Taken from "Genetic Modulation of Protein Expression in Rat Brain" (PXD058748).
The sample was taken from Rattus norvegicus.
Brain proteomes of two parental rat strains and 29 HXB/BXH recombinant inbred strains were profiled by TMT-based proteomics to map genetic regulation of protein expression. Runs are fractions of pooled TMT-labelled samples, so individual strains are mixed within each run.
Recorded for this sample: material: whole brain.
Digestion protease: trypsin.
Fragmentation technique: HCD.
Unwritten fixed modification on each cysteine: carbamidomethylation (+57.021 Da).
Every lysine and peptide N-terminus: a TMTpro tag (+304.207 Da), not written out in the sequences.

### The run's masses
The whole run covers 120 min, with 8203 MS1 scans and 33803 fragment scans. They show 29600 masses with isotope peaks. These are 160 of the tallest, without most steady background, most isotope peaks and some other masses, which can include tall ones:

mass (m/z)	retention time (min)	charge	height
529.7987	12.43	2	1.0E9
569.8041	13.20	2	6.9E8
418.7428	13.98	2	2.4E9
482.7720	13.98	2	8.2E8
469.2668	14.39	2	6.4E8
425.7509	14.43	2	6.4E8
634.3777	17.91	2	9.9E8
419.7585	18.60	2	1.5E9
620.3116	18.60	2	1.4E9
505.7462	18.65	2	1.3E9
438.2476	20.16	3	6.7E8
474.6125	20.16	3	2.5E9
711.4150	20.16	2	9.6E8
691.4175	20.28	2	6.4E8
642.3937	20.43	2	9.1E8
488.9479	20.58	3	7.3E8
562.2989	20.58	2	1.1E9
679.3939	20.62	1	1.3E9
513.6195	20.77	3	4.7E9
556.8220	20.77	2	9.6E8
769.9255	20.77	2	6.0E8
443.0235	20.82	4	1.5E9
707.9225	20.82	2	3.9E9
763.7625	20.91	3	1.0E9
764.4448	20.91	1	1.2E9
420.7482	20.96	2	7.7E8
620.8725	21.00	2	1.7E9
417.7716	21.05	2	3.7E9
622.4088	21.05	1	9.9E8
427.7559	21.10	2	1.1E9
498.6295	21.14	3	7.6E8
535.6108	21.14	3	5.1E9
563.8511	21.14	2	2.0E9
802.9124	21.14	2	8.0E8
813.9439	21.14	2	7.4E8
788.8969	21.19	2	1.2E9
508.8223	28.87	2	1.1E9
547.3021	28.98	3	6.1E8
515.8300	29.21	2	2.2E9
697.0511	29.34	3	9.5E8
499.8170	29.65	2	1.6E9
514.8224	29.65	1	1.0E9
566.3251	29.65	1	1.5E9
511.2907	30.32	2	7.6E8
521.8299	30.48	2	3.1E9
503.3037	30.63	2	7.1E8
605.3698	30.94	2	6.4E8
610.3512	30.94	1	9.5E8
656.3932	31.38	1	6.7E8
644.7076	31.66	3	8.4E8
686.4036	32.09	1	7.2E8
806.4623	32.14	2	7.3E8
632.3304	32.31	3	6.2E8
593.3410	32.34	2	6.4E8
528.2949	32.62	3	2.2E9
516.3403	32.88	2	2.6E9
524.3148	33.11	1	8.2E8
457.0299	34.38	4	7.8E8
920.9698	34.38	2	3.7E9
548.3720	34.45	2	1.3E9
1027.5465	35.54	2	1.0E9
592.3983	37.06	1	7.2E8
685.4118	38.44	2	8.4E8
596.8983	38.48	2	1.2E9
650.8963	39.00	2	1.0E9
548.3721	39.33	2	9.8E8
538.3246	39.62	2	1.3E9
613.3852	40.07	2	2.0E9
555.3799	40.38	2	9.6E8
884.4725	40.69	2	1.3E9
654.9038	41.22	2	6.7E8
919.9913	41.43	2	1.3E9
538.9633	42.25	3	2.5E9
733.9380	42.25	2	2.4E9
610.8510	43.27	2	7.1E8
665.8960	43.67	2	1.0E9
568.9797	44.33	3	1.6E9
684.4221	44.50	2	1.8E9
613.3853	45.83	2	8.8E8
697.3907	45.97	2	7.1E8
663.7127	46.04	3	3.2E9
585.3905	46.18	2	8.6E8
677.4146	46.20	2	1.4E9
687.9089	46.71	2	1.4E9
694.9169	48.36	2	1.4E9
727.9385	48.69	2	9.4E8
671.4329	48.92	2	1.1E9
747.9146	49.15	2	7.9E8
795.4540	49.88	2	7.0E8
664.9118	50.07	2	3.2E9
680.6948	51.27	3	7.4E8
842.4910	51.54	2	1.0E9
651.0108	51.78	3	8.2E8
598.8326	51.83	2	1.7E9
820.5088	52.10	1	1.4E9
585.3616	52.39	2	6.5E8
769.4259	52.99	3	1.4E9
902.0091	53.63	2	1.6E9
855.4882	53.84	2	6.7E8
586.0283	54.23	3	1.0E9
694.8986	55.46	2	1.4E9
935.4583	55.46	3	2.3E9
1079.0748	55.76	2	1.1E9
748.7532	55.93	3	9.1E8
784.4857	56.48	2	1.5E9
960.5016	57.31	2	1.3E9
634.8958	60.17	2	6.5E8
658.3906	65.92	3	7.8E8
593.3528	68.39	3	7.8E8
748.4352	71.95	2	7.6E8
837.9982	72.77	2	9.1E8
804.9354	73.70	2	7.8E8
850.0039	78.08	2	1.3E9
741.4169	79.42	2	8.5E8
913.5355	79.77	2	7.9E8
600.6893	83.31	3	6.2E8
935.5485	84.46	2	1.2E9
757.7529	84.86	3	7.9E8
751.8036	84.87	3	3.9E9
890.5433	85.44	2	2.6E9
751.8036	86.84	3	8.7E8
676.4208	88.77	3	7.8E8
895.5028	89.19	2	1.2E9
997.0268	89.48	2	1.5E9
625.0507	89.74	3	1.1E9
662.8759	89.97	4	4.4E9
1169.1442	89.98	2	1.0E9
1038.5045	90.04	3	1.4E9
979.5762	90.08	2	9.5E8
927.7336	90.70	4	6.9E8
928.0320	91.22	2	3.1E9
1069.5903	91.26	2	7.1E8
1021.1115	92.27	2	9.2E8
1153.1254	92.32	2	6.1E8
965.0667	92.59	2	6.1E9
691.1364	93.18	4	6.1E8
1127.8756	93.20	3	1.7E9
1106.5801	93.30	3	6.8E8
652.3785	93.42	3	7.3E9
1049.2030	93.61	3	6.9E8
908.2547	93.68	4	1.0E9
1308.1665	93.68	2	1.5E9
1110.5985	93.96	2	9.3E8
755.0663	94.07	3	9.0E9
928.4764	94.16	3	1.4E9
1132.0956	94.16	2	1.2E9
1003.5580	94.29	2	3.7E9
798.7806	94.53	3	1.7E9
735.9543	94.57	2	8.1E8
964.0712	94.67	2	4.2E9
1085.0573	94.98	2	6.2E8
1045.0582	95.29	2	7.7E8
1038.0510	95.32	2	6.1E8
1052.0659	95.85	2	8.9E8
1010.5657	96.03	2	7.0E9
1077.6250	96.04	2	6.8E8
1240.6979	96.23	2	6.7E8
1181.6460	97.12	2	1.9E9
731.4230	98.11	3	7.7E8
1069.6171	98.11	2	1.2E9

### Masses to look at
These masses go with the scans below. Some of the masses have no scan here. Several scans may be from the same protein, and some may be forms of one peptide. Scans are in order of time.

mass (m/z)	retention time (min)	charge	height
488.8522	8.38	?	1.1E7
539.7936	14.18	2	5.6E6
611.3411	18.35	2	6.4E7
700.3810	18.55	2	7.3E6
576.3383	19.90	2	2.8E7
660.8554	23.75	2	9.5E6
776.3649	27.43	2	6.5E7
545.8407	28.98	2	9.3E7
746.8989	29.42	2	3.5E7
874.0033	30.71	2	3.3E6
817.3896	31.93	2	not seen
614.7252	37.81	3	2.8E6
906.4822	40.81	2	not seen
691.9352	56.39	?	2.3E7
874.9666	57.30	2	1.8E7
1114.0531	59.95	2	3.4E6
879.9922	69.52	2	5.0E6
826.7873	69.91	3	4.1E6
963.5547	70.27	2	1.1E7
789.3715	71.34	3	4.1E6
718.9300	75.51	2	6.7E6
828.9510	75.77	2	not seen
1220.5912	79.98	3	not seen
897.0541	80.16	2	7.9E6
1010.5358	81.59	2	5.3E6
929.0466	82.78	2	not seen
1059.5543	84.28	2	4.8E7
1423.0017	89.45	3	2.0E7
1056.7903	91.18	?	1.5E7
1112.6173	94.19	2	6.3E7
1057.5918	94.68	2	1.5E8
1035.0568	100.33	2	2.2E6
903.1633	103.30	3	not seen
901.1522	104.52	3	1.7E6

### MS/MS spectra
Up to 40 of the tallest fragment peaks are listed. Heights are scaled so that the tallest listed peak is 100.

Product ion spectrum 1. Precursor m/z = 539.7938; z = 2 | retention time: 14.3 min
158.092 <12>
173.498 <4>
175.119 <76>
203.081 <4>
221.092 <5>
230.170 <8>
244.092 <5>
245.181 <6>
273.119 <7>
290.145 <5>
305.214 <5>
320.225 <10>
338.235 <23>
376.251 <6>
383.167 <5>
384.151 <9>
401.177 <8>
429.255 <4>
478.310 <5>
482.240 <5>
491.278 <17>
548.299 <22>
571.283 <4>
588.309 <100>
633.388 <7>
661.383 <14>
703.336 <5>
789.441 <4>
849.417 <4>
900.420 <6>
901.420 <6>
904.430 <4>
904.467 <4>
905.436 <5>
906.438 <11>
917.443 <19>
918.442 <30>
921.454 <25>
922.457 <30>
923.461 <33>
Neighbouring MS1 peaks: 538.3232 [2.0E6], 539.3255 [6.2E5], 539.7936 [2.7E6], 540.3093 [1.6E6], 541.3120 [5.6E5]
Sequences that fit:
- ADGIQDR | 99%
From: Sorting nexin (Snx18, D3ZZ38)
Ion assignments: 175.119 [y1]; 290.145 [y2]; 588.309 [y5]; 703.336 [y6]; 376.251 [b1]; 491.278 [b2]; 548.299 [b3]; 661.383 [b4]; 789.441 [b5]; 904.467 [b6]; 158.092 [y1-NH3]; 273.119 [y2-NH3]; 401.177 [y3-NH3]; 571.283 [y5-NH3]; 633.388 [a4]; 244.092 [int. QD]; 305.214 [whole tag]

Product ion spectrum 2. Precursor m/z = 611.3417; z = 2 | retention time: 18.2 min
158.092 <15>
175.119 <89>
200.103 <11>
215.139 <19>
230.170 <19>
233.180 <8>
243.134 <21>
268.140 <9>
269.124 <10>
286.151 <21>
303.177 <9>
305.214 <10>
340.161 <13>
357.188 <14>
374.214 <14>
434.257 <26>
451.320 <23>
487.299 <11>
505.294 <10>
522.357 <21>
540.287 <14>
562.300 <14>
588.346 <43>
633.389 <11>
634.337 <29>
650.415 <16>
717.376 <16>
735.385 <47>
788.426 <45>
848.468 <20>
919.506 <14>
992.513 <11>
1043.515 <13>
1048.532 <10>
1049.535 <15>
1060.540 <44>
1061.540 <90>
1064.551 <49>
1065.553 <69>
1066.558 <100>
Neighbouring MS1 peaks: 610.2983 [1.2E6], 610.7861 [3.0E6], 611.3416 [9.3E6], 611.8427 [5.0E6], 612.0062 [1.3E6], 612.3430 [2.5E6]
Sequences that fit:
- EAETLAQR | 99%
From: Myosin heavy chain 14 (Myh14, A0A8I6A9A3)
Ion assignments: 175.119 [y1]; 303.177 [y2]; 374.214 [y3]; 487.299 [y4]; 588.346 [y5]; 788.426 [y7]; 434.257 [b1]; 505.294 [b2]; 634.337 [b3]; 735.385 [b4]; 848.468 [b5]; 919.506 [b6]; 158.092 [y1-NH3]; 286.151 [y2-NH3]; 357.188 [y3-NH3]; 200.103 [int. AQ]; 215.139 [int. TL]; 305.214 [whole tag]

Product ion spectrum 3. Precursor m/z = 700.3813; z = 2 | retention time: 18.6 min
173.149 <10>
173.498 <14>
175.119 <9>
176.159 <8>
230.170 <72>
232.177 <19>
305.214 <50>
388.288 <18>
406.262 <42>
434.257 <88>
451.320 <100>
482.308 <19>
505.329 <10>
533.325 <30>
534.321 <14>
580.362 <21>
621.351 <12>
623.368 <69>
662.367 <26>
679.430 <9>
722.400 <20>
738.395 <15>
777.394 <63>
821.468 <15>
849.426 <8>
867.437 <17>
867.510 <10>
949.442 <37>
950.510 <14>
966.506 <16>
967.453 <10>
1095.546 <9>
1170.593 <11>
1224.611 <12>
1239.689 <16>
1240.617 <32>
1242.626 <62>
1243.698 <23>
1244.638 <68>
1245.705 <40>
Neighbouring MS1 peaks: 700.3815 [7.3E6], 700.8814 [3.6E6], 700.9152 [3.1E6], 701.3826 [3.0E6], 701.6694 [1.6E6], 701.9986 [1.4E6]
Sequences that fit:
- EVEDGDK | 98%
From: Cullin-4A (Cul4a, B2RYJ3)
Ion assignments: 451.320 [y1]; 623.368 [y3]; 738.395 [y4]; 867.437 [y5]; 966.506 [y6]; 434.257 [b1]; 533.325 [b2]; 662.367 [b3]; 777.394 [b4]; 949.442 [b6]; 849.426 [y5-H2O]; 406.262 [a1]; 505.329 [a2]; 305.214 [whole tag]
Probably co-isolated: TQSTVEK, 2+, precursor 700.92. Ions: 534.321 [b2]; 580.362 [y2]; 621.351 [b3]; 679.430 [y3]; 722.400 [b4]; 821.468 [b5]; 867.510 [y5]; 950.510 [b6]

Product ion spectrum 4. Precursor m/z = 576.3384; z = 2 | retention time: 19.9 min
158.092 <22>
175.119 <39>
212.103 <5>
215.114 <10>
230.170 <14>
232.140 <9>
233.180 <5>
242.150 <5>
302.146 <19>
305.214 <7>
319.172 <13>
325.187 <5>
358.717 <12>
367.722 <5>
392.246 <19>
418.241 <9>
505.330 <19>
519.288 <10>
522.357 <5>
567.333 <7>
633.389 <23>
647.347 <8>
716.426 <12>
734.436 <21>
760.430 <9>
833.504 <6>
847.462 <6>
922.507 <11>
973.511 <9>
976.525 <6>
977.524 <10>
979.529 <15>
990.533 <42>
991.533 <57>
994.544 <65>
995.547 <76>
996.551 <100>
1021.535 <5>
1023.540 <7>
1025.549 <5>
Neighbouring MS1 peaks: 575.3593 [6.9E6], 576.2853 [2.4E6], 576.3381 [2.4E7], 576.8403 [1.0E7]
Sequences that fit:
- SLQTVSGR | 99%
From: Apoptosis inhibitor 5 (Api5, B1WC49)
Ion assignments: 175.119 [y1]; 232.140 [y2]; 319.172 [y3]; 418.241 [y4]; 519.288 [y5]; 647.347 [y6]; 760.430 [y7]; 392.246 [b1]; 505.330 [b2]; 633.389 [b3]; 734.436 [b4]; 833.504 [b5]; 158.092 [y1-NH3]; 215.114 [y2-NH3]; 302.146 [y3-NH3]; 716.426 [b4-H2O]; 567.333 [precursor-H2O^2+]; 305.214 [whole tag]

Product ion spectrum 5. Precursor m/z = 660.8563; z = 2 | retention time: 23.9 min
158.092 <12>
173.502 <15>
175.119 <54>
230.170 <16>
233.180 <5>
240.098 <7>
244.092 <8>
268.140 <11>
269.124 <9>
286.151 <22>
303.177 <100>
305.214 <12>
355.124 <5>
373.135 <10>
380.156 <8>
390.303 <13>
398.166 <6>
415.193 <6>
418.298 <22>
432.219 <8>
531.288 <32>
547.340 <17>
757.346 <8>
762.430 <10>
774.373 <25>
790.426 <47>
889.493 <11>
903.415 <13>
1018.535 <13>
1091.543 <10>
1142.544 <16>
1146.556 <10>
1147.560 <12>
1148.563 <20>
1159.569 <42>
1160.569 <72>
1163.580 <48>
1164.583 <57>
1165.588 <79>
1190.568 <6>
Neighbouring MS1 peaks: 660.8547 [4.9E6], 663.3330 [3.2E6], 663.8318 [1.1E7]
Sequences that fit:
- LENEVEQR | 99%
From: Nucleoprotein TPR (Tpr, F1MA98)
Ion assignments: 175.119 [y1]; 303.177 [y2]; 432.219 [y3]; 531.288 [y4]; 774.373 [y6]; 903.415 [y7]; 418.298 [b1]; 547.340 [b2]; 790.426 [b4]; 889.493 [b5]; 1018.535 [b6]; 158.092 [y1-NH3]; 286.151 [y2-NH3]; 415.193 [y3-NH3]; 757.346 [y6-NH3]; 390.303 [a1]; 762.430 [a4]; 244.092 [int. EN]; 355.124 [int. ENE-H2O]; 373.135 [int. ENE]; 305.214 [whole tag]

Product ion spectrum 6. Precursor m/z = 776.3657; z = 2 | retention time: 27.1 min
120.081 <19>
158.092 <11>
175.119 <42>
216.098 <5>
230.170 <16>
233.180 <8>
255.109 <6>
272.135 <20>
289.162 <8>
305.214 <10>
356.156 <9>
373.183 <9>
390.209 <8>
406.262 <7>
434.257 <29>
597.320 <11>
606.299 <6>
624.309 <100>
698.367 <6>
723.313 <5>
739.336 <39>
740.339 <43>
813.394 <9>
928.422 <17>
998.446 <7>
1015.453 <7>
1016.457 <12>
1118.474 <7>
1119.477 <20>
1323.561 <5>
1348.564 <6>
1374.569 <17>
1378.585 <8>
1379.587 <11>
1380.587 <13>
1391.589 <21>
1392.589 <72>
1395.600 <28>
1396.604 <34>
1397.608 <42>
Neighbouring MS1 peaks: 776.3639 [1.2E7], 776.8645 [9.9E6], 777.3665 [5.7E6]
Sequences that fit:
- EYTDDSFTNR | 99%
From: Ceruloplasmin (Cp, P13635)
Ion assignments: 175.119 [y1]; 289.162 [y2]; 390.209 [y3]; 624.309 [y5]; 739.336 [y6]; 1118.474 [y9]; 434.257 [b1]; 597.320 [b2]; 698.367 [b3]; 813.394 [b4]; 928.422 [b5]; 1015.453 [b6]; 158.092 [y1-NH3]; 272.135 [y2-NH3]; 373.183 [y3-NH3]; 606.299 [y5-H2O]; 406.262 [a1]; 216.098 [int. TN]; 120.081 [immonium F]; 305.214 [whole tag]

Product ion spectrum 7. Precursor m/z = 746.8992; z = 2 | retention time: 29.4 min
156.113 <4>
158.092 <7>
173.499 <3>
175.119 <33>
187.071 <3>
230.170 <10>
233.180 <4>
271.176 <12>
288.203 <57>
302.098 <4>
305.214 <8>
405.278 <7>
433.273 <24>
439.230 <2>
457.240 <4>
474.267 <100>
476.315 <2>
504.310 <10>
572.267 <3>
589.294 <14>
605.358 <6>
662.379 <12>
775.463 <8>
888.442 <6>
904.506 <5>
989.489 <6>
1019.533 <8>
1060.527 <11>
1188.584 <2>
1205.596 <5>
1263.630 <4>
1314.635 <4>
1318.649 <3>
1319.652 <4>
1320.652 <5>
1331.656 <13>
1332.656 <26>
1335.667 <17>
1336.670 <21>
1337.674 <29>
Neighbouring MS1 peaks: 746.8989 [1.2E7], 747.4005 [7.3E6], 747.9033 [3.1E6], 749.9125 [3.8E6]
Sequences that fit:
- QATGIEDGELR | 99%
From: a variant or close relative of Cullin-4A (Cul4a, B2RYJ3)
Ion assignments: 175.119 [y1]; 288.203 [y2]; 474.267 [y4]; 589.294 [y5]; 888.442 [y8]; 989.489 [y9]; 1060.527 [y10]; 433.273 [b1]; 504.310 [b2]; 605.358 [b3]; 662.379 [b4]; 775.463 [b5]; 904.506 [b6]; 1019.533 [b7]; 1205.596 [b9]; 158.092 [y1-NH3]; 271.176 [y2-NH3]; 457.240 [y4-NH3]; 572.267 [y5-NH3]; 405.278 [a1]; 476.315 [a2]; 187.071 [int. GE]; 302.098 [int. EDG]; 305.214 [whole tag]

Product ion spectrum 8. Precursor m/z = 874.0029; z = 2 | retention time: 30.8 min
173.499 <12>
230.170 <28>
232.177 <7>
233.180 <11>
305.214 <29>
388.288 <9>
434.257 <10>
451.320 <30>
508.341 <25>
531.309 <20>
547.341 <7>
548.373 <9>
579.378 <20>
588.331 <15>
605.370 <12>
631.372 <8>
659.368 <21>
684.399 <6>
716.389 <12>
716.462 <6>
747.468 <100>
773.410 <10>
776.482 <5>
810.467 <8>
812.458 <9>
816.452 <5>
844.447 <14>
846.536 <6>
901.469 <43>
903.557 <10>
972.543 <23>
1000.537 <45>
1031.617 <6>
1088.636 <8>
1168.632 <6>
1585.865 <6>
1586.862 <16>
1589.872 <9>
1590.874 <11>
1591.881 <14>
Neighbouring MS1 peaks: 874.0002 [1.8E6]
Sequences that fit:
- ELHQLQNEK | 90%
From: non-specific serine/threonine protein kinase (Slk, A6JHQ8)
Ion assignments: 451.320 [y1]; 434.257 [b1]; 547.341 [b2]; 684.399 [b3]; 812.458 [b4]; 305.214 [whole tag]

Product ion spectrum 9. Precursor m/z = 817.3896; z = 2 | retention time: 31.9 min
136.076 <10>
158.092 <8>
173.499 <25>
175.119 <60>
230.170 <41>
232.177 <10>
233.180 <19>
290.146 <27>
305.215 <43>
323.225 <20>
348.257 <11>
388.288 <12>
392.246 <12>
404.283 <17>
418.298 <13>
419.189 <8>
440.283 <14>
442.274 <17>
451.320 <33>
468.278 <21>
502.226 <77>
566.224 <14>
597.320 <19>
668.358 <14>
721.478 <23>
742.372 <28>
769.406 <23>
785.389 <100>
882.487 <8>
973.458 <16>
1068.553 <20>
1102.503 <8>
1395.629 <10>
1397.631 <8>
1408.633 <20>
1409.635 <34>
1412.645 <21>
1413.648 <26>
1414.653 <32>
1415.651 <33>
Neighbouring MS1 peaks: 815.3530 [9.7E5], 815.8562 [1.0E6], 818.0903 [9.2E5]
Sequences that fit:
- YEATIADM(+15.99)EDR | 99%
From: Myosin heavy chain 14 (Myh14, A0A8I6A9A3)
Ion assignments: 175.119 [y1]; 290.146 [y2]; 419.189 [y3]; 566.224 [y4]; 468.278 [b1]; 597.320 [b2]; 668.358 [b3]; 769.406 [b4]; 882.487 [b5]; 1068.553 [b7]; 158.092 [y1-NH3]; 502.226 [y4-CH4SO]; 973.458 [y9-CH4SO]; 1102.503 [y10-CH4SO]; 440.283 [a1]; 785.389 [precursor-CH4SO^2+]; 136.076 [immonium Y]; 305.215 [whole tag]

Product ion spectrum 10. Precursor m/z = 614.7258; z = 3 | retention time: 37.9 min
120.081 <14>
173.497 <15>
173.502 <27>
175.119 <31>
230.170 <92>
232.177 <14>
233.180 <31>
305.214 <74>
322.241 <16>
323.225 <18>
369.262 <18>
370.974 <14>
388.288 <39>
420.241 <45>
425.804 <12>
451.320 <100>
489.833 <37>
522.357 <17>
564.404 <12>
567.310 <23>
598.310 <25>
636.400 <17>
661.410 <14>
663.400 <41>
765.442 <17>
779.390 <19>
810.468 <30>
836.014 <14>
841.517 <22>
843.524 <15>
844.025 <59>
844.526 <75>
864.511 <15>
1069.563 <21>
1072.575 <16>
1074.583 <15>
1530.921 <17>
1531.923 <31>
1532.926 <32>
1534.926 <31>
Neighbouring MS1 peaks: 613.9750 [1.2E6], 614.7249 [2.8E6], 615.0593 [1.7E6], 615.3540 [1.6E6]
Sequences that fit:
- KLQVENAK | 99%
From: Aminoacyl tRNA synthetase complex-interacting multifunctional protein 1 (Aimp1, Q4G079)
Ion assignments: 451.320 [y1]; 522.357 [y2]; 636.400 [y3]; 765.442 [y4]; 864.511 [y5]; 369.262 [b1^2+]; 425.804 [b2^2+]; 489.833 [b3^2+]; 305.214 [whole tag]

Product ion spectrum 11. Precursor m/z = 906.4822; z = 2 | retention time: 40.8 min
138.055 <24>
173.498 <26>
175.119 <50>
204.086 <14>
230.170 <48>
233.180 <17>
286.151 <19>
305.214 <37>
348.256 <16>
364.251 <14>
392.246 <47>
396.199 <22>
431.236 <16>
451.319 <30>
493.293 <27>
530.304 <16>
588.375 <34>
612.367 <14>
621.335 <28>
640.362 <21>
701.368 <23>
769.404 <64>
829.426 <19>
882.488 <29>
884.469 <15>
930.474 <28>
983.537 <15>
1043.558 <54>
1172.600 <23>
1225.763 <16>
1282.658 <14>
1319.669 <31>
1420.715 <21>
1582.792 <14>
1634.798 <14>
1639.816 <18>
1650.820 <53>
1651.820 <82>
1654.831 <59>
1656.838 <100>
Sequences that fit:
- STFELTQGNVQQR | 99%
From: Lateral signaling target protein 2 homolog (Zfyve28, A0A8I5ZMR3)
Ion assignments: 175.119 [y1]; 431.236 [y3]; 530.304 [y4]; 701.368 [y6]; 829.426 [y7]; 930.474 [y8]; 1043.558 [y9]; 1172.600 [y10]; 1319.669 [y11]; 1420.715 [y12]; 392.246 [b1]; 493.293 [b2]; 640.362 [b3]; 769.404 [b4]; 882.488 [b5]; 983.537 [b6]; 1282.658 [b9]; 286.151 [y2-NH3]; 364.251 [a1]; 612.367 [a3]; 305.214 [whole tag]

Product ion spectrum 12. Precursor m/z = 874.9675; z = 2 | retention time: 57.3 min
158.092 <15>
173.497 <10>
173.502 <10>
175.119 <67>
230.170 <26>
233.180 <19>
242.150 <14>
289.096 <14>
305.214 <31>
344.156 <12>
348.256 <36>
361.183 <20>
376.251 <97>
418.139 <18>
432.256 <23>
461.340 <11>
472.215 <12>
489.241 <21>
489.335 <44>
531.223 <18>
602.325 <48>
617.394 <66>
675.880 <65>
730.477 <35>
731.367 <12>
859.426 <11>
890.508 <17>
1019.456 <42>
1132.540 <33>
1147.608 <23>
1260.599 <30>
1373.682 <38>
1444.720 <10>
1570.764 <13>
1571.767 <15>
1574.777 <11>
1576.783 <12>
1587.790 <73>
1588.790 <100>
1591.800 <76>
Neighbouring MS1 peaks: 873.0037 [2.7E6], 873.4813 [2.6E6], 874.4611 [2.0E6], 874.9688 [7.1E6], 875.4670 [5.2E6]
Sequences that fit:
- ALQICQEIQGER | 99%
From: Tetratricopeptide repeat protein 19, mitochondrial (Ttc19, D4A6D7)
Ion assignments: 175.119 [y1]; 361.183 [y3]; 489.241 [y4]; 602.325 [y5]; 731.367 [y6]; 859.426 [y7]; 1019.456 [y8]; 1132.540 [y9]; 1260.599 [y10]; 1373.682 [y11]; 376.251 [b1]; 489.335 [b2]; 617.394 [b3]; 730.477 [b4]; 890.508 [b5]; 1147.608 [b7]; 158.092 [y1-NH3]; 344.156 [y3-NH3]; 472.215 [y4-NH3]; 348.256 [a1]; 461.340 [a2]; 242.150 [int. LQ]; 289.096 [int. CQ]; 418.139 [int. CQE]; 531.223 [int. ICQE]; 305.214 [whole tag]

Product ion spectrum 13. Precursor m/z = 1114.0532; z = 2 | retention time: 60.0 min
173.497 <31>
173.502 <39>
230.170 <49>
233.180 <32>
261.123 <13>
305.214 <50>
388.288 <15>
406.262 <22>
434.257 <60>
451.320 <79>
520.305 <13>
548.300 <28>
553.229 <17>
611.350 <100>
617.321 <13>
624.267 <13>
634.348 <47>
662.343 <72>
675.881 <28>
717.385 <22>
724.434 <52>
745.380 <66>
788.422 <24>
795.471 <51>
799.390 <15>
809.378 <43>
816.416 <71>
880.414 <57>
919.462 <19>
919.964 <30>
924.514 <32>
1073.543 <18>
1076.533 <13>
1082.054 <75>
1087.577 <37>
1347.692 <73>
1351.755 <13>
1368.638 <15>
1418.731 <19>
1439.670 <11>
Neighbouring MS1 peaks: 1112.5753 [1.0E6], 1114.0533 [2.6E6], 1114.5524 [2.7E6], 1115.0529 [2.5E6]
Sequences that fit:
- ENNM(+15.99)APYYEALCK | 99%
From: 26S proteasome non-ATPase regulatory subunit 6 (Psmd6, Q6PCT9)
Ion assignments: 451.320 [y1]; 611.350 [y2]; 724.434 [y3]; 795.471 [y4]; 924.514 [y5]; 1087.577 [y6]; 1347.692 [y8]; 1418.731 [y9]; 434.257 [b1]; 548.300 [b2]; 662.343 [b3]; 809.378 [b4]; 880.414 [b5]; 745.380 [b4-CH4SO]; 816.416 [b5-CH4SO]; 1076.533 [b7-CH4SO]; 1368.638 [b9-CH4SO]; 1439.670 [b10-CH4SO]; 406.262 [a1]; 520.305 [a2]; 634.348 [a3]; 1082.054 [precursor-CH4SO^2+]; 261.123 [int. PY]; 553.229 [int. PYYE]; 624.267 [int. PYYEA]; 305.214 [whole tag]

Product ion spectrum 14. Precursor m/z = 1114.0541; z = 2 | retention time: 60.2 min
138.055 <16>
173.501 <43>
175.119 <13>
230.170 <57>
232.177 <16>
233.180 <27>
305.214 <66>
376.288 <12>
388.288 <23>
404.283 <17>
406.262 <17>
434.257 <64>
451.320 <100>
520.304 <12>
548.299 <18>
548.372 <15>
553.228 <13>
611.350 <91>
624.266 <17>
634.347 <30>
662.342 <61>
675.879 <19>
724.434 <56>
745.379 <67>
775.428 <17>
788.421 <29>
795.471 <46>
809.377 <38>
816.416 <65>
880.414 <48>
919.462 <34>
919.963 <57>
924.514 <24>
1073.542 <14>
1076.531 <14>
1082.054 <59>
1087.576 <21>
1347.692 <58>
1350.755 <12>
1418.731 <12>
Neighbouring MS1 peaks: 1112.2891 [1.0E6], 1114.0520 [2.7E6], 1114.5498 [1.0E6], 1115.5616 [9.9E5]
The same precursor as scan 13 and at about the same time. Recurring here: scan 13's y1, y2, y3, y4, y5, y6, y8 and y9.
Sequences that fit:
- ENNM(+15.99)APYYEALCK | 99%
From: 26S proteasome non-ATPase regulatory subunit 6 (Psmd6, Q6PCT9)
Ion assignments: 451.320 [y1]; 611.350 [y2]; 724.434 [y3]; 795.471 [y4]; 924.514 [y5]; 1087.576 [y6]; 1347.692 [y8]; 1418.731 [y9]; 434.257 [b1]; 548.299 [b2]; 662.342 [b3]; 809.377 [b4]; 880.414 [b5]; 745.379 [b4-CH4SO]; 816.416 [b5-CH4SO]; 1076.531 [b7-CH4SO]; 406.262 [a1]; 520.304 [a2]; 634.347 [a3]; 1082.054 [precursor-CH4SO^2+]; 553.228 [int. PYYE]; 624.266 [int. PYYEA]; 305.214 [whole tag]

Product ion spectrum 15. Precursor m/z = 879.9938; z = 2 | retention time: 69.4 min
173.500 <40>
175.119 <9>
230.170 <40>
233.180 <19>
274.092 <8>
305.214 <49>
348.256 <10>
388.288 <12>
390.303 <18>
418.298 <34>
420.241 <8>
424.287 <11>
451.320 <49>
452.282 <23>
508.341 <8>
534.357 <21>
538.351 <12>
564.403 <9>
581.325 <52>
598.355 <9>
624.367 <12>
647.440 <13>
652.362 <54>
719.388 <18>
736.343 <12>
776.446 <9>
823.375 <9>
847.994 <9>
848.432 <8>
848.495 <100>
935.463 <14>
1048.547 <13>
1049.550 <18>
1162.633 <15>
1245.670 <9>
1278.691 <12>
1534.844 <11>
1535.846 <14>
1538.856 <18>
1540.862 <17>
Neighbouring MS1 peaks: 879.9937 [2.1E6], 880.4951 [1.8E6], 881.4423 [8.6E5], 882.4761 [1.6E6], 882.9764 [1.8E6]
Sequences that fit:
- LGEDESLLM(+15.99)K | 99%
From: Protein phosphatase 6, regulatory subunit 3 (Ppp6r3, A0ABK0LZ23)
Ion assignments: 451.320 [y1]; 598.355 [y2]; 418.298 [b1]; 719.388 [b4]; 848.432 [b5]; 935.463 [b6]; 1048.547 [b7]; 534.357 [y2-CH4SO]; 581.325 [y2-NH3]; 647.440 [y3-CH4SO]; 390.303 [a1]; 847.994 [precursor-CH4SO^2+]; 305.214 [whole tag]

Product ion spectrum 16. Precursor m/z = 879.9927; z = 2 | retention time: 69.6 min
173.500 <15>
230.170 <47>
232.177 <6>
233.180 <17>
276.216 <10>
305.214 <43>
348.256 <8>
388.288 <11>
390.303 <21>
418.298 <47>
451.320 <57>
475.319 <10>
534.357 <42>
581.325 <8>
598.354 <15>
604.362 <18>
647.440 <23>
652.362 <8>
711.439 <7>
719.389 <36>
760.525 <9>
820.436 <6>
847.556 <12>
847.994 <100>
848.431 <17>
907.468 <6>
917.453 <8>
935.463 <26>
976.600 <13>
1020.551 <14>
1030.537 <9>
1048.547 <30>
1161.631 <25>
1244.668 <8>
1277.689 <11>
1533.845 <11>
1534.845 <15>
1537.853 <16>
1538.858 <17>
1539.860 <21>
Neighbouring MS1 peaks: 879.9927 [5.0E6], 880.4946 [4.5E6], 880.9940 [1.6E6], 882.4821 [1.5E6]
The same precursor as scan 15 and at about the same time. The peaks in common include scan 15's b1, b4, b5, b6, b7, y1 and y2.
Sequences that fit:
- LGEDESLLM(+15.99)K | 99%
From: Protein phosphatase 6, regulatory subunit 3 (Ppp6r3, A0ABK0LZ23)
Ion assignments: 451.320 [y1]; 598.354 [y2]; 711.439 [y3]; 418.298 [b1]; 475.319 [b2]; 604.362 [b3]; 719.389 [b4]; 848.431 [b5]; 935.463 [b6]; 1048.547 [b7]; 1161.631 [b8]; 534.357 [y2-CH4SO]; 581.325 [y2-NH3]; 647.440 [y3-CH4SO]; 760.525 [y4-CH4SO]; 847.556 [y5-CH4SO]; 976.600 [y6-CH4SO]; 1277.689 [y9-CH4SO]; 917.453 [b6-H2O]; 1030.537 [b7-H2O]; 1244.668 [b9-CH4SO]; 390.303 [a1]; 820.436 [a5]; 907.468 [a6]; 1020.551 [a7]; 847.994 [precursor-CH4SO^2+]; 305.214 [whole tag]

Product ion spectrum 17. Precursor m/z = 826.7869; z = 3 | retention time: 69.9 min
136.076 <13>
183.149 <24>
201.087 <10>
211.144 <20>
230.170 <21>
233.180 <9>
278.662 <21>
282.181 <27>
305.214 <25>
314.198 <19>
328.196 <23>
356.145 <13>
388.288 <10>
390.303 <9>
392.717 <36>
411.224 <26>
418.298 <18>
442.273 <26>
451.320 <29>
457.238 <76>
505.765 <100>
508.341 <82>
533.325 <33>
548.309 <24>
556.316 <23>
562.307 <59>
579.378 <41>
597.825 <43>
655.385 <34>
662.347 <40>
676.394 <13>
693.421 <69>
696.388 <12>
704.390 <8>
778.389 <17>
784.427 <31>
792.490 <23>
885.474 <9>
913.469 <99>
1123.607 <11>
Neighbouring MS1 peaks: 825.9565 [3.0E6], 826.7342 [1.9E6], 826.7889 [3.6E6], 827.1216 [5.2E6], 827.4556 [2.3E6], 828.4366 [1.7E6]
Sequences that fit:
- HNVEEPLAEYSLVNAGK | 99%
From: Activin receptor type-1C (Acvr1c, P70539)
Ion assignments: 451.320 [y1]; 508.341 [y2]; 579.378 [y3]; 693.421 [y4]; 792.490 [y5]; 442.273 [b1]; 556.316 [b2]; 278.662 [b2^2+]; 655.385 [b3]; 328.196 [b3^2+]; 784.427 [b4]; 392.717 [b4^2+]; 913.469 [b5]; 457.238 [b5^2+]; 505.765 [b6^2+]; 1123.607 [b7]; 562.307 [b7^2+]; 597.825 [b8^2+]; 662.347 [b9^2+]; 676.394 [y4-NH3]; 778.389 [b11-H2O^2+]; 885.474 [a5]; 183.149 [int. PL-CO]; 201.087 [int. AE]; 211.144 [int. PL]; 282.181 [int. PLA]; 356.145 [int. EEP]; 411.224 [int. EPLA]; 136.076 [immonium Y]; 305.214 [whole tag]

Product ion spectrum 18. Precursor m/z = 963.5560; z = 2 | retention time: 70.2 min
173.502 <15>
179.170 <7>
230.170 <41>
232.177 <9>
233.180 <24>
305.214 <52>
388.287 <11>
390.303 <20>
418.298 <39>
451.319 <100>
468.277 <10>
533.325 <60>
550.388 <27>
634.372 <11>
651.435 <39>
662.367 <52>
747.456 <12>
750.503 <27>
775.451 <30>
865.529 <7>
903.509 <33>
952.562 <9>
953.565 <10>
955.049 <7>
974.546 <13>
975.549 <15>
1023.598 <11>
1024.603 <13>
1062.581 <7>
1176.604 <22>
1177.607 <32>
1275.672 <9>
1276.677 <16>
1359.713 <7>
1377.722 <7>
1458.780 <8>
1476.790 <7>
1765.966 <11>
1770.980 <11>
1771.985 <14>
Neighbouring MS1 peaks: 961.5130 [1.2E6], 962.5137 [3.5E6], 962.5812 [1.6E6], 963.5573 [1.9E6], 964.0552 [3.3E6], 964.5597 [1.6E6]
Sequences that fit:
- LDELQASDVTVK | 99%
From: Nucleoprotein TPR (Tpr, F1MA98)
Ion assignments: 451.319 [y1]; 550.388 [y2]; 651.435 [y3]; 750.503 [y4]; 865.529 [y5]; 952.562 [y6]; 1023.598 [y7]; 418.298 [b1]; 533.325 [b2]; 662.367 [b3]; 775.451 [b4]; 903.509 [b5]; 974.546 [b6]; 1176.604 [b8]; 1275.672 [b9]; 390.303 [a1]; 634.372 [a3]; 747.456 [a4]; 955.049 [precursor-NH3^2+]; 305.214 [whole tag]; 953.565 [y6 M+1]; 975.549 [b6 M+1]; 1024.603 [y7 M+1]

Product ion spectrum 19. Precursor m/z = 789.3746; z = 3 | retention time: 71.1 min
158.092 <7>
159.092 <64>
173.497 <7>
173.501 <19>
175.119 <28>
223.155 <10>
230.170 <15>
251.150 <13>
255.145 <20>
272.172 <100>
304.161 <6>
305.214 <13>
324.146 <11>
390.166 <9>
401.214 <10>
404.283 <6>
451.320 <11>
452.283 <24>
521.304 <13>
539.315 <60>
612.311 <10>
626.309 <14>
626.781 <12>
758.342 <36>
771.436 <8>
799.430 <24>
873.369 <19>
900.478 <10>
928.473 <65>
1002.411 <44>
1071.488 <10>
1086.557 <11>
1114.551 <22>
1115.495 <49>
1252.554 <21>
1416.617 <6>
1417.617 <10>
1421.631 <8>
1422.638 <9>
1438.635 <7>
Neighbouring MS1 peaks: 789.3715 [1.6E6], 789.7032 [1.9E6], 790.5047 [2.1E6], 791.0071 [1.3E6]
Sequences that fit:
- FSPYEWHLEDNNEEPR | 99%
From: Glutamate receptor 3 (Gria3, P19492)
Ion assignments: 175.119 [y1]; 272.172 [y2]; 401.214 [y3]; 758.342 [y6]; 873.369 [y7]; 1002.411 [y8]; 1115.495 [y9]; 1252.554 [y10]; 626.781 [y10^2+]; 1438.635 [y11]; 452.283 [b1]; 539.315 [b2]; 799.430 [b4]; 928.473 [b5]; 1114.551 [b6]; 626.309 [b7^2+]; 158.092 [y1-NH3]; 255.145 [y2-NH3]; 521.304 [b2-H2O]; 771.436 [a4]; 900.478 [a5]; 1086.557 [a6]; 223.155 [int. HL-CO]; 251.150 [int. HL]; 324.146 [int. WH]; 390.166 [int. PYE]; 159.092 [immonium W]; 305.214 [whole tag]

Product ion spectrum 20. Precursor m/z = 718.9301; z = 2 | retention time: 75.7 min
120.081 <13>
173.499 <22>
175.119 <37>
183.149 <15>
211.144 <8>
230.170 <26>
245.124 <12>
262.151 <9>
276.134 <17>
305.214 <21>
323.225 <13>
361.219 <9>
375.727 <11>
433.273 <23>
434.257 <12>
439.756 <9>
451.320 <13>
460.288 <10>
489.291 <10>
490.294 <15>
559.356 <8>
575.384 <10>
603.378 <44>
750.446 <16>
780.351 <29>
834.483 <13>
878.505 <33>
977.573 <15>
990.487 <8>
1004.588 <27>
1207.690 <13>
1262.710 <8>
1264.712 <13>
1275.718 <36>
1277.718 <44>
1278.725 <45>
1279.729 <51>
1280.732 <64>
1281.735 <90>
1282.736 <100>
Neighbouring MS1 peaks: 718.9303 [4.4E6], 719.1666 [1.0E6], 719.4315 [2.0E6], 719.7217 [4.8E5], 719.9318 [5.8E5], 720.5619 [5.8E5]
Sequences that fit:
- QGIFQVVVSR | 99%
From: Sideroflexin-3 (Sfxn3, Q9JHY2)
Ion assignments: 175.119 [y1]; 262.151 [y2]; 361.219 [y3]; 460.288 [y4]; 559.356 [y5]; 834.483 [y7]; 1004.588 [y9]; 433.273 [b1]; 490.294 [b2]; 603.378 [b3]; 750.446 [b4]; 878.505 [b5]; 977.573 [b6]; 245.124 [y2-NH3]; 575.384 [a3]; 120.081 [immonium F]; 305.214 [whole tag]

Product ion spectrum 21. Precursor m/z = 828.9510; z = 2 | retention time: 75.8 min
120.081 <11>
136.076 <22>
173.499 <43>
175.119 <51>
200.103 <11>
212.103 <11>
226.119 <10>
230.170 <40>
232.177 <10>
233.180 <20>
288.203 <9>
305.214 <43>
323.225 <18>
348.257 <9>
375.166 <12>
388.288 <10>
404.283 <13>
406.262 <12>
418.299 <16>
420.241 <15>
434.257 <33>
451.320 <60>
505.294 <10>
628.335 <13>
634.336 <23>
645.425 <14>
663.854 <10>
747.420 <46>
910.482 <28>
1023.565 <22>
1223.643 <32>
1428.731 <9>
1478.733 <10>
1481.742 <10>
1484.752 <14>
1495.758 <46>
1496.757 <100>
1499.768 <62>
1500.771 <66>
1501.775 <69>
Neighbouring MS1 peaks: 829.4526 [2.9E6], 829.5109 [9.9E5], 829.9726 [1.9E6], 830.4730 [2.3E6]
Sequences that fit:
- EAEIYQTVMLR | 99%
From: Activin receptor type-1C (Acvr1c, P70539) (or a close relative)
Ion assignments: 175.119 [y1]; 288.203 [y2]; 1023.565 [y8]; 1223.643 [y10]; 434.257 [b1]; 505.294 [b2]; 634.336 [b3]; 747.420 [b4]; 910.482 [b5]; 406.262 [a1]; 136.076 [immonium Y]; 305.214 [whole tag]

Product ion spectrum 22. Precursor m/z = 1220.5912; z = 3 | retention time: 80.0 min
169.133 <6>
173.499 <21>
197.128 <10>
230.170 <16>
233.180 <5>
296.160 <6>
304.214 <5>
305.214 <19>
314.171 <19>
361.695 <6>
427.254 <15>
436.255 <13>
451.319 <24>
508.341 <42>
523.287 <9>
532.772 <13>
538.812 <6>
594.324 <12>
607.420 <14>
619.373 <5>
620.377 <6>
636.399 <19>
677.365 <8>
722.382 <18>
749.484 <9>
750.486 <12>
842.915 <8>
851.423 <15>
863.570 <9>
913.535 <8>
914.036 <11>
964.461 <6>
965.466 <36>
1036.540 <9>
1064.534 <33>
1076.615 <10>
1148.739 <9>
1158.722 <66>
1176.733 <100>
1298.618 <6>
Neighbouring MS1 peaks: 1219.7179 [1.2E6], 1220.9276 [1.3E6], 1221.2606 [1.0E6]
Sequences that fit:
- MSAQENVPVMNGVAGADSEDYNPWADRK | 90%
From: BAR/IMD domain-containing adapter protein 2 (Baiap2, Q6GMN2)
Ion assignments: 451.319 [y1]; 607.420 [y2]; 304.214 [y2^2+]; 1076.615 [y6]; 538.812 [y6^2+]; 677.365 [y8^2+]; 842.915 [y11^2+]; 964.461 [y14^2+]; 1298.618 [y21^2+]; 436.255 [b1]; 523.287 [b2]; 594.324 [b3]; 722.382 [b4]; 851.423 [b5]; 965.466 [b6]; 1064.534 [b7]; 1036.540 [a7]; 305.214 [whole tag]

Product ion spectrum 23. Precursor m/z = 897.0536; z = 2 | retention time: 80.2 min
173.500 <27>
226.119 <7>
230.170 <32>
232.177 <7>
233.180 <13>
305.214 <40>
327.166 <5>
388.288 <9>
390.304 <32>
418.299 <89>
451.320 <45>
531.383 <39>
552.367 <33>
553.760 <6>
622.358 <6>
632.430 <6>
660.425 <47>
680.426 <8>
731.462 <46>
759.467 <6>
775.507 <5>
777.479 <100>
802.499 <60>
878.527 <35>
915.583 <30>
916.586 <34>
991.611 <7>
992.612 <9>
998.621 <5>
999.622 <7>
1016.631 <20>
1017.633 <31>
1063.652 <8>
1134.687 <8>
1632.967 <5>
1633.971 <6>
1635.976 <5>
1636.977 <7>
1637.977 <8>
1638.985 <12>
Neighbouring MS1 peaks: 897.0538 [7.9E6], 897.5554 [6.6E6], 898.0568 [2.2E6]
Sequences that fit:
- LLEAAITPQTK | 99%
From: Cystathionine gamma-lyase (Cth, P18757)
Ion assignments: 451.320 [y1]; 552.367 [y2]; 680.426 [y3]; 777.479 [y4]; 878.527 [y5]; 991.611 [y6]; 418.299 [b1]; 531.383 [b2]; 660.425 [b3]; 731.462 [b4]; 802.499 [b5]; 915.583 [b6]; 1016.631 [b7]; 759.467 [y4-H2O]; 998.621 [b7-H2O]; 390.304 [a1]; 632.430 [a3]; 226.119 [int. PQ]; 327.166 [int. TPQ]; 305.214 [whole tag]; 916.586 [b6 M+1]

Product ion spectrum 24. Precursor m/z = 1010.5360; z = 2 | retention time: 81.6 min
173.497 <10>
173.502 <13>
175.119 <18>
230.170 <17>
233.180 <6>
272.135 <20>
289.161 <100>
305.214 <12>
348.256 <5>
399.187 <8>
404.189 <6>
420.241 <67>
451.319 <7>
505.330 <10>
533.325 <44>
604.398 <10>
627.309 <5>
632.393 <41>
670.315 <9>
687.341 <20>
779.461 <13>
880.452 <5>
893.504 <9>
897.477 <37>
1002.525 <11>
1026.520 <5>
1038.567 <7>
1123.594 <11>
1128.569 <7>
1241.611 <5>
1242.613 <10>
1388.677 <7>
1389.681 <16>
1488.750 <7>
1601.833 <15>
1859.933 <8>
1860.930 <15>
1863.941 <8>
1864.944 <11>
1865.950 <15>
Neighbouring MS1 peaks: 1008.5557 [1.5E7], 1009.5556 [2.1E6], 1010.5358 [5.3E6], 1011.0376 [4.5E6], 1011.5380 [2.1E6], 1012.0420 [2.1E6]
Sequences that fit:
- DLVFNTEPLPSVDNR | 99%
From: Ubiquitin carboxyl-terminal hydrolase 34 (Usp34, A0A8I5ZVK3)
Ion assignments: 175.119 [y1]; 289.161 [y2]; 404.189 [y3]; 687.341 [y6]; 897.477 [y8]; 1026.520 [y9]; 1241.611 [y11]; 1388.677 [y12]; 420.241 [b1]; 533.325 [b2]; 632.393 [b3]; 779.461 [b4]; 893.504 [b5]; 1123.594 [b7]; 272.135 [y2-NH3]; 670.315 [y6-NH3]; 880.452 [y8-NH3]; 505.330 [a2]; 604.398 [a3]; 399.187 [int. PSVD]; 305.214 [whole tag]

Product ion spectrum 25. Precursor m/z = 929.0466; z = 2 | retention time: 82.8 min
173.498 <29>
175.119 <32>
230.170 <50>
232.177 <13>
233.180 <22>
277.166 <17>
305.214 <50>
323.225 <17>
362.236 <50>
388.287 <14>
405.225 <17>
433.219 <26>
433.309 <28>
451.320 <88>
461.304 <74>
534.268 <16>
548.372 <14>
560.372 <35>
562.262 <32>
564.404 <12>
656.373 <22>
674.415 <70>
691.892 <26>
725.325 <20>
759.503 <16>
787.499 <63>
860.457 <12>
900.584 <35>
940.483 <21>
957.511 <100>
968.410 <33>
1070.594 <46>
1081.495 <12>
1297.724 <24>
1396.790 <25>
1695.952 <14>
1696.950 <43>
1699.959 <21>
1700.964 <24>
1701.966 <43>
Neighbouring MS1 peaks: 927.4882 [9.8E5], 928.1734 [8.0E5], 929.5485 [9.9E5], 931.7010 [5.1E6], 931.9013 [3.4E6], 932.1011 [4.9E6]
Sequences that fit:
- GVVNILPGSGSLVGQR | 99%
From: Cytosolic 10-formyltetrahydrofolate dehydrogenase (Aldh1l1, P28037)
Ion assignments: 175.119 [y1]; 860.457 [y9]; 957.511 [y10]; 1070.594 [y11]; 1297.724 [y13]; 1396.790 [y14]; 362.236 [b1]; 461.304 [b2]; 560.372 [b3]; 674.415 [b4]; 787.499 [b5]; 900.584 [b6]; 940.483 [y10-NH3]; 433.309 [a2]; 759.503 [a5]; 305.214 [whole tag]

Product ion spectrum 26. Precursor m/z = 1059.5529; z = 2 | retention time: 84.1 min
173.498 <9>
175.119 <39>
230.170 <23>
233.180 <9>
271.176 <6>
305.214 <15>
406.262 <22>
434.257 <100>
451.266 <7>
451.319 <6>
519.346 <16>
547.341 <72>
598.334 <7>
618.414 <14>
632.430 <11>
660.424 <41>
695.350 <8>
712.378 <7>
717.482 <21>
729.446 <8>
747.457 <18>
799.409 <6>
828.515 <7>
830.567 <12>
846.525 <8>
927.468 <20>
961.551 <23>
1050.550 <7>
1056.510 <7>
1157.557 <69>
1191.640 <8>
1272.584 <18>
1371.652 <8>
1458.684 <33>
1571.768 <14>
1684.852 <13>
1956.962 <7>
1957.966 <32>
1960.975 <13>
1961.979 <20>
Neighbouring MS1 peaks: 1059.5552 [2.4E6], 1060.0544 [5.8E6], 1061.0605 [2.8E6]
Sequences that fit:
- ELISVDTEQSNFYLR | 99%
From: Ceruloplasmin (Cp, P13635)
Ion assignments: 175.119 [y1]; 451.266 [y3]; 598.334 [y4]; 712.378 [y5]; 799.409 [y6]; 927.468 [y7]; 1056.510 [y8]; 1157.557 [y9]; 1272.584 [y10]; 1371.652 [y11]; 1458.684 [y12]; 1571.768 [y13]; 1684.852 [y14]; 434.257 [b1]; 547.341 [b2]; 660.424 [b3]; 747.457 [b4]; 846.525 [b5]; 961.551 [b6]; 1191.640 [b8]; 271.176 [y2-NH3]; 695.350 [y5-NH3]; 729.446 [b4-H2O]; 828.515 [b5-H2O]; 406.262 [a1]; 519.346 [a2]; 632.430 [a3]; 1050.550 [precursor-H2O^2+]; 305.214 [whole tag]

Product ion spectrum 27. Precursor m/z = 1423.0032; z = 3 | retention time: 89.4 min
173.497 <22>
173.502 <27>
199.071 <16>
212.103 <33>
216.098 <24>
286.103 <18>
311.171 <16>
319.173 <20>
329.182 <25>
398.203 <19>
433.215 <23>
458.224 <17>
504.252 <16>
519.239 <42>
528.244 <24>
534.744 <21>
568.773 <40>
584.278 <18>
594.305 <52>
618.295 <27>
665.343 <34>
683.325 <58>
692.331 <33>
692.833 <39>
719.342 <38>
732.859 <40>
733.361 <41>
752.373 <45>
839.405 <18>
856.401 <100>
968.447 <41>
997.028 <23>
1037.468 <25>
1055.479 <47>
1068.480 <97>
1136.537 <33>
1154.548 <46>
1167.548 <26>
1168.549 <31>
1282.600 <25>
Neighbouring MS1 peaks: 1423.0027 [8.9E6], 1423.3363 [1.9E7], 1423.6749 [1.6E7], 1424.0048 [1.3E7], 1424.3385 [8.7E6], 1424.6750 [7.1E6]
Sequences that fit:
- SSDASSESVQTVSQIEVESLTAASESADVPDHTNANSGR | 90%
From: Oxidation resistance protein 1 (Oxr1, Q4V8B0)
Ion assignments: 319.173 [y3]; 433.215 [y4]; 504.252 [y5]; 618.295 [y6]; 719.342 [y7]; 856.401 [y8]; 1068.480 [y10]; 534.744 [y10^2+]; 1167.548 [y11]; 584.278 [y11^2+]; 594.305 [b3]; 665.343 [b4]; 752.373 [b5]; 839.405 [b6]; 968.447 [b7]; 1055.479 [b8]; 1154.548 [b9]; 1282.600 [b10]; 1037.468 [b8-H2O]; 1136.537 [b9-H2O]; 216.098 [int. SQ]; 311.171 [int. VQT-H2O]; 329.182 [int. VQT]; 458.224 [int. SQIE]; 1168.549 [y11 M+1]

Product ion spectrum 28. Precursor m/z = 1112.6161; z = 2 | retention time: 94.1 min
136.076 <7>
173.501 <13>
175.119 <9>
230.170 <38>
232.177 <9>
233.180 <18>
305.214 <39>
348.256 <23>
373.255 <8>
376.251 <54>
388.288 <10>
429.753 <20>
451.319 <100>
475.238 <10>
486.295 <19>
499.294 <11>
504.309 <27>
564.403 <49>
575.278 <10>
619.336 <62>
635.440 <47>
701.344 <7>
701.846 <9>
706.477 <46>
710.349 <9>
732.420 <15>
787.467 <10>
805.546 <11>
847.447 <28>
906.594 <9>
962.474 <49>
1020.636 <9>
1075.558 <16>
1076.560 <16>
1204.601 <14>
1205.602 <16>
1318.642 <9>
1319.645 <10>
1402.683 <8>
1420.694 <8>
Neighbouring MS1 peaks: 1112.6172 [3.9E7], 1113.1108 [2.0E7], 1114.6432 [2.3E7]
Sequences that fit:
- AQDLDDLENTVAALK | 99%
From: Leucine zipper transcription factor-like protein 1 (Lztfl1, Q562C6)
Ion assignments: 451.319 [y1]; 564.403 [y2]; 635.440 [y3]; 706.477 [y4]; 805.546 [y5]; 906.594 [y6]; 1020.636 [y7]; 376.251 [b1]; 504.309 [b2]; 619.336 [b3]; 732.420 [b4]; 847.447 [b5]; 962.474 [b6]; 1075.558 [b7]; 1204.601 [b8]; 1318.642 [b9]; 486.295 [b2-H2O]; 348.256 [a1]; 305.214 [whole tag]; 1076.560 [b7 M+1]; 1205.602 [b8 M+1]; 1319.645 [b9 M+1]

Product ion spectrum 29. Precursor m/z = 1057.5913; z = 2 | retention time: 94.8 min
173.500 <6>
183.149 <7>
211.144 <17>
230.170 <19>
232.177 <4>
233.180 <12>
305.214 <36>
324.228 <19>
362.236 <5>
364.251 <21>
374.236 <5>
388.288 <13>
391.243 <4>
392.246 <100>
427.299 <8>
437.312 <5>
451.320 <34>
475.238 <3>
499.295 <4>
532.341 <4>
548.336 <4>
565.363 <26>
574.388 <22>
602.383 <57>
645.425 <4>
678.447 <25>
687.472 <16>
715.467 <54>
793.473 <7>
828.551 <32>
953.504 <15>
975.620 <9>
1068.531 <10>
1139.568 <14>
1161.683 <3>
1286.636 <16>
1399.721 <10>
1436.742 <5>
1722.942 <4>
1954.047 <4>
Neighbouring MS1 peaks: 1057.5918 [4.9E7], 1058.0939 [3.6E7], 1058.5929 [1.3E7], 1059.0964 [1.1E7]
Sequences that fit:
- SPLIIFADCDLNK | 99%
From: Cytosolic 10-formyltetrahydrofolate dehydrogenase (Aldh1l1, P28037)
Ion assignments: 451.320 [y1]; 565.363 [y2]; 678.447 [y3]; 793.473 [y4]; 953.504 [y5]; 1068.531 [y6]; 1139.568 [y7]; 1286.636 [y8]; 1399.721 [y9]; 1722.942 [y12]; 392.246 [b1]; 602.383 [b3]; 715.467 [b4]; 828.551 [b5]; 975.620 [b6]; 1161.683 [b8]; 1436.742 [b10]; 548.336 [y2-NH3]; 364.251 [a1]; 574.388 [a3]; 687.472 [a4]; 183.149 [int. PL-CO]; 211.144 [int. PL]; 324.228 [int. PLI]; 437.312 [int. PLII]; 305.214 [whole tag]

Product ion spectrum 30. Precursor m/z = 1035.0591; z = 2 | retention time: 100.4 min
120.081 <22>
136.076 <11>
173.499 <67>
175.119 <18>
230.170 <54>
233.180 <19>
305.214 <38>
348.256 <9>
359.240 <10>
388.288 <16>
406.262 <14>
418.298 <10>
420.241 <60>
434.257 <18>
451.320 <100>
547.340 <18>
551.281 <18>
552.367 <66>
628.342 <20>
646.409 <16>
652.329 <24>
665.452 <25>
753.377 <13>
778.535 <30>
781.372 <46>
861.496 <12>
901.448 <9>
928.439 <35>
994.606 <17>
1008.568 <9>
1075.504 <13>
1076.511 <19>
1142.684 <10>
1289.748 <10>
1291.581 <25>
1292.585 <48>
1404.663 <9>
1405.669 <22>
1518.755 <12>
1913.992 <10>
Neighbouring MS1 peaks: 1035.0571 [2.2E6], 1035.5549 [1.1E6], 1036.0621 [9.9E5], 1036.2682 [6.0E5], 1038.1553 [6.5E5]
Sequences that fit:
- DMTEFFTDLITK | 99%
From: Ubiquitin carboxyl-terminal hydrolase 34 (Usp34, A0A8I5ZVK3)
Ion assignments: 451.320 [y1]; 552.367 [y2]; 665.452 [y3]; 778.535 [y4]; 994.606 [y6]; 420.241 [b1]; 551.281 [b2]; 652.329 [b3]; 781.372 [b4]; 928.439 [b5]; 1075.504 [b6]; 1291.581 [b8]; 1404.663 [b9]; 753.377 [a4]; 120.081 [immonium F]; 305.214 [whole tag]

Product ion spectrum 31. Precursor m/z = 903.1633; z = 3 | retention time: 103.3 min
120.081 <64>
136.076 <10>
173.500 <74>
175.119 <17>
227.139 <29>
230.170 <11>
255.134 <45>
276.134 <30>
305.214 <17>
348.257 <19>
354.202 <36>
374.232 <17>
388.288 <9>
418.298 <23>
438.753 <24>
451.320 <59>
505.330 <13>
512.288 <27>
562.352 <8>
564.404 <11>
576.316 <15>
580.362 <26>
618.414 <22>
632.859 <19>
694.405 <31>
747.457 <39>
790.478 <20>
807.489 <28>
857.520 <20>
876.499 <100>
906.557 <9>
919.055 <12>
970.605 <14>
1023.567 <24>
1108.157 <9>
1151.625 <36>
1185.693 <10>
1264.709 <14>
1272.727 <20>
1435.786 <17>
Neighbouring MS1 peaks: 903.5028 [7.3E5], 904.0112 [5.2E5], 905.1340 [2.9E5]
Sequences that fit:
- LSLEEFQLFFADGVLNEK | 99%
From: N-terminal EF-hand calcium-binding protein 2 (Necab2, F1LQY6)
Ion assignments: 451.320 [y1]; 580.362 [y2]; 694.405 [y3]; 807.489 [y4]; 906.557 [y5]; 418.298 [b1]; 505.330 [b2]; 618.414 [b3]; 747.457 [b4]; 876.499 [b5]; 1023.567 [b6]; 1151.625 [b7]; 1264.709 [b8]; 562.352 [y2-H2O]; 276.134 [int. FQ]; 120.081 [immonium F]; 305.214 [whole tag]

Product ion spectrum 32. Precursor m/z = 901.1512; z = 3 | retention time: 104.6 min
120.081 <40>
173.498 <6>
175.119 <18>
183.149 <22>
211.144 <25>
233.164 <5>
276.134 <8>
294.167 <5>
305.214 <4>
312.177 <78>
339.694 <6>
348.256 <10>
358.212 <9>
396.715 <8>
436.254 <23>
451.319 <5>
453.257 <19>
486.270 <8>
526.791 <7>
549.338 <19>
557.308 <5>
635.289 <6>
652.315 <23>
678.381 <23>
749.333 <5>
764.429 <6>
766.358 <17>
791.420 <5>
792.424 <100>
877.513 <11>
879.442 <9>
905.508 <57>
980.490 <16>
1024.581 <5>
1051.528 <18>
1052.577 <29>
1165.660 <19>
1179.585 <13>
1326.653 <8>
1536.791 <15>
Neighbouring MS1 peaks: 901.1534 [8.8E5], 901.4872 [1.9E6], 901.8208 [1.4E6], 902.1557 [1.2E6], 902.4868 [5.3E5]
Sequences that fit:
- MLENIFLPLFQATINPQDHR | 99%
From: AMP deaminase 3 (Ampd3, O09178)
Ion assignments: 175.119 [y1]; 312.177 [y2]; 652.315 [y5]; 766.358 [y6]; 879.442 [y7]; 980.490 [y8]; 1051.528 [y9]; 1179.585 [y10]; 1326.653 [y11]; 1536.791 [y13]; 436.254 [b1]; 549.338 [b2]; 678.381 [b3]; 792.424 [b4]; 905.508 [b5]; 1052.577 [b6]; 1165.660 [b7]; 294.167 [y2-H2O]; 635.289 [y5-NH3]; 749.333 [y6-NH3]; 764.429 [a4]; 877.513 [a5]; 1024.581 [a6]; 183.149 [int. LP-CO]; 211.144 [int. LP]; 276.134 [int. FQ]; 358.212 [int. FLP]; 486.270 [int. PLFQ]; 557.308 [int. PLFQA]; 120.081 [immonium F]; 305.214 [whole tag]

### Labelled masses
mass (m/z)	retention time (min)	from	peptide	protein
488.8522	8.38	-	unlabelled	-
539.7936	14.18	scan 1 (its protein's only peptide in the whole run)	ADGIQDR	Snx18 (rests on one peptide)
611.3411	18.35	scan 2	EAETLAQR	Myh14
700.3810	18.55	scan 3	EVEDGDK	Cul4a
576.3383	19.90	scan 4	SLQTVSGR	Api5
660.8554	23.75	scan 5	LENEVEQR	Tpr
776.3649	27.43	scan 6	EYTDDSFTNR	Cp
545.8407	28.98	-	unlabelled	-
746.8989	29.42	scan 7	QATGIEDGELR	a variant or close relative of Cul4a
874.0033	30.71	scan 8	ELHQLQNEK	Slk
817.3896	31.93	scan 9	YEATIADM(+15.99)EDR	Myh14
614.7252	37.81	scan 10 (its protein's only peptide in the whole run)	KLQVENAK	Aimp1 (rests on one peptide)
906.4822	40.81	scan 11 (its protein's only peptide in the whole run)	STFELTQGNVQQR	Zfyve28 (rests on one peptide)
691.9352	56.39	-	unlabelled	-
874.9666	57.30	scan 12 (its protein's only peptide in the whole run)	ALQICQEIQGER	Ttc19 (rests on one peptide)
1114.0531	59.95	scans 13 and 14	ENNM(+15.99)APYYEALCK	Psmd6
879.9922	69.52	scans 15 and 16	LGEDESLLM(+15.99)K	Ppp6r3
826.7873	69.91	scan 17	HNVEEPLAEYSLVNAGK	Acvr1c
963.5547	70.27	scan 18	LDELQASDVTVK	Tpr
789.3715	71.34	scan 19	FSPYEWHLEDNNEEPR	Gria3
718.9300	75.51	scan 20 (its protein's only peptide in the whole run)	QGIFQVVVSR	Sfxn3 (rests on one peptide)
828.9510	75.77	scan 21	EAEIYQTVMLR	Acvr1c (or a close relative)
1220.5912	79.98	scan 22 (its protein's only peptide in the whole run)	MSAQENVPVMNGVAGADSEDYNPWADRK	Baiap2 (rests on one peptide)
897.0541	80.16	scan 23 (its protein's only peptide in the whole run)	LLEAAITPQTK	Cth (rests on one peptide)
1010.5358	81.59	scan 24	DLVFNTEPLPSVDNR	Usp34
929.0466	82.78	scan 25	GVVNILPGSGSLVGQR	Aldh1l1
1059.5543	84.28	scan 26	ELISVDTEQSNFYLR	Cp
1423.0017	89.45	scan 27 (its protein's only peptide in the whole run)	SSDASSESVQTVSQIEVESLTAASESADVPDHTNANSGR	Oxr1 (rests on one peptide)
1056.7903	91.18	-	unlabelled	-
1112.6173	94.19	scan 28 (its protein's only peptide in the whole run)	AQDLDDLENTVAALK	Lztfl1 (rests on one peptide)
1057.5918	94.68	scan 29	SPLIIFADCDLNK	Aldh1l1
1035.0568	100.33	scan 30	DMTEFFTDLITK	Usp34
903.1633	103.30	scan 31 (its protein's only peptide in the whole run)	LSLEEFQLFFADGVLNEK	Necab2 (rests on one peptide)
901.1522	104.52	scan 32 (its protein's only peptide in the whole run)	MLENIFLPLFQATINPQDHR	Ampd3 (rests on one peptide)

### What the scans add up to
- Scans 2 and 9: 2 peptides of Myosin heavy chain 14 (Myh14, A0A8I6A9A3). These scans cover residues 1094-1104 and 1462-1469 of its 2041 residues.
- Scans 3 and 7: 2 peptides of Cullin-4A (Cul4a, B2RYJ3) or of its close relatives.
- Scans 5 and 18: 2 peptides of Nucleoprotein TPR (Tpr, F1MA98). These scans cover residues 166-177 and 855-862 of its 2360 residues.
- Scans 6 and 26: 2 peptides of Ceruloplasmin (Cp, P13635). These scans cover residues 43-57 and 426-435 of its 1059 residues.
- Scans 17 and 21: 2 peptides of Activin receptor type-1C (Acvr1c, P70539). These scans cover residues 149-165 and 235-245 of its 493 residues. 1 of the peptides could also come from a close relative.
- Scans 24 and 30: 2 peptides of Ubiquitin carboxyl-terminal hydrolase 34 (Usp34, A0A8I5ZVK3). These scans cover residues 704-718 and 2019-2030 of its 3583 residues.
- Scans 25 and 29: 2 peptides of Cytosolic 10-formyltetrahydrofolate dehydrogenase (Aldh1l1, P28037). These scans cover residues 621-636 and 678-690 of its 902 residues.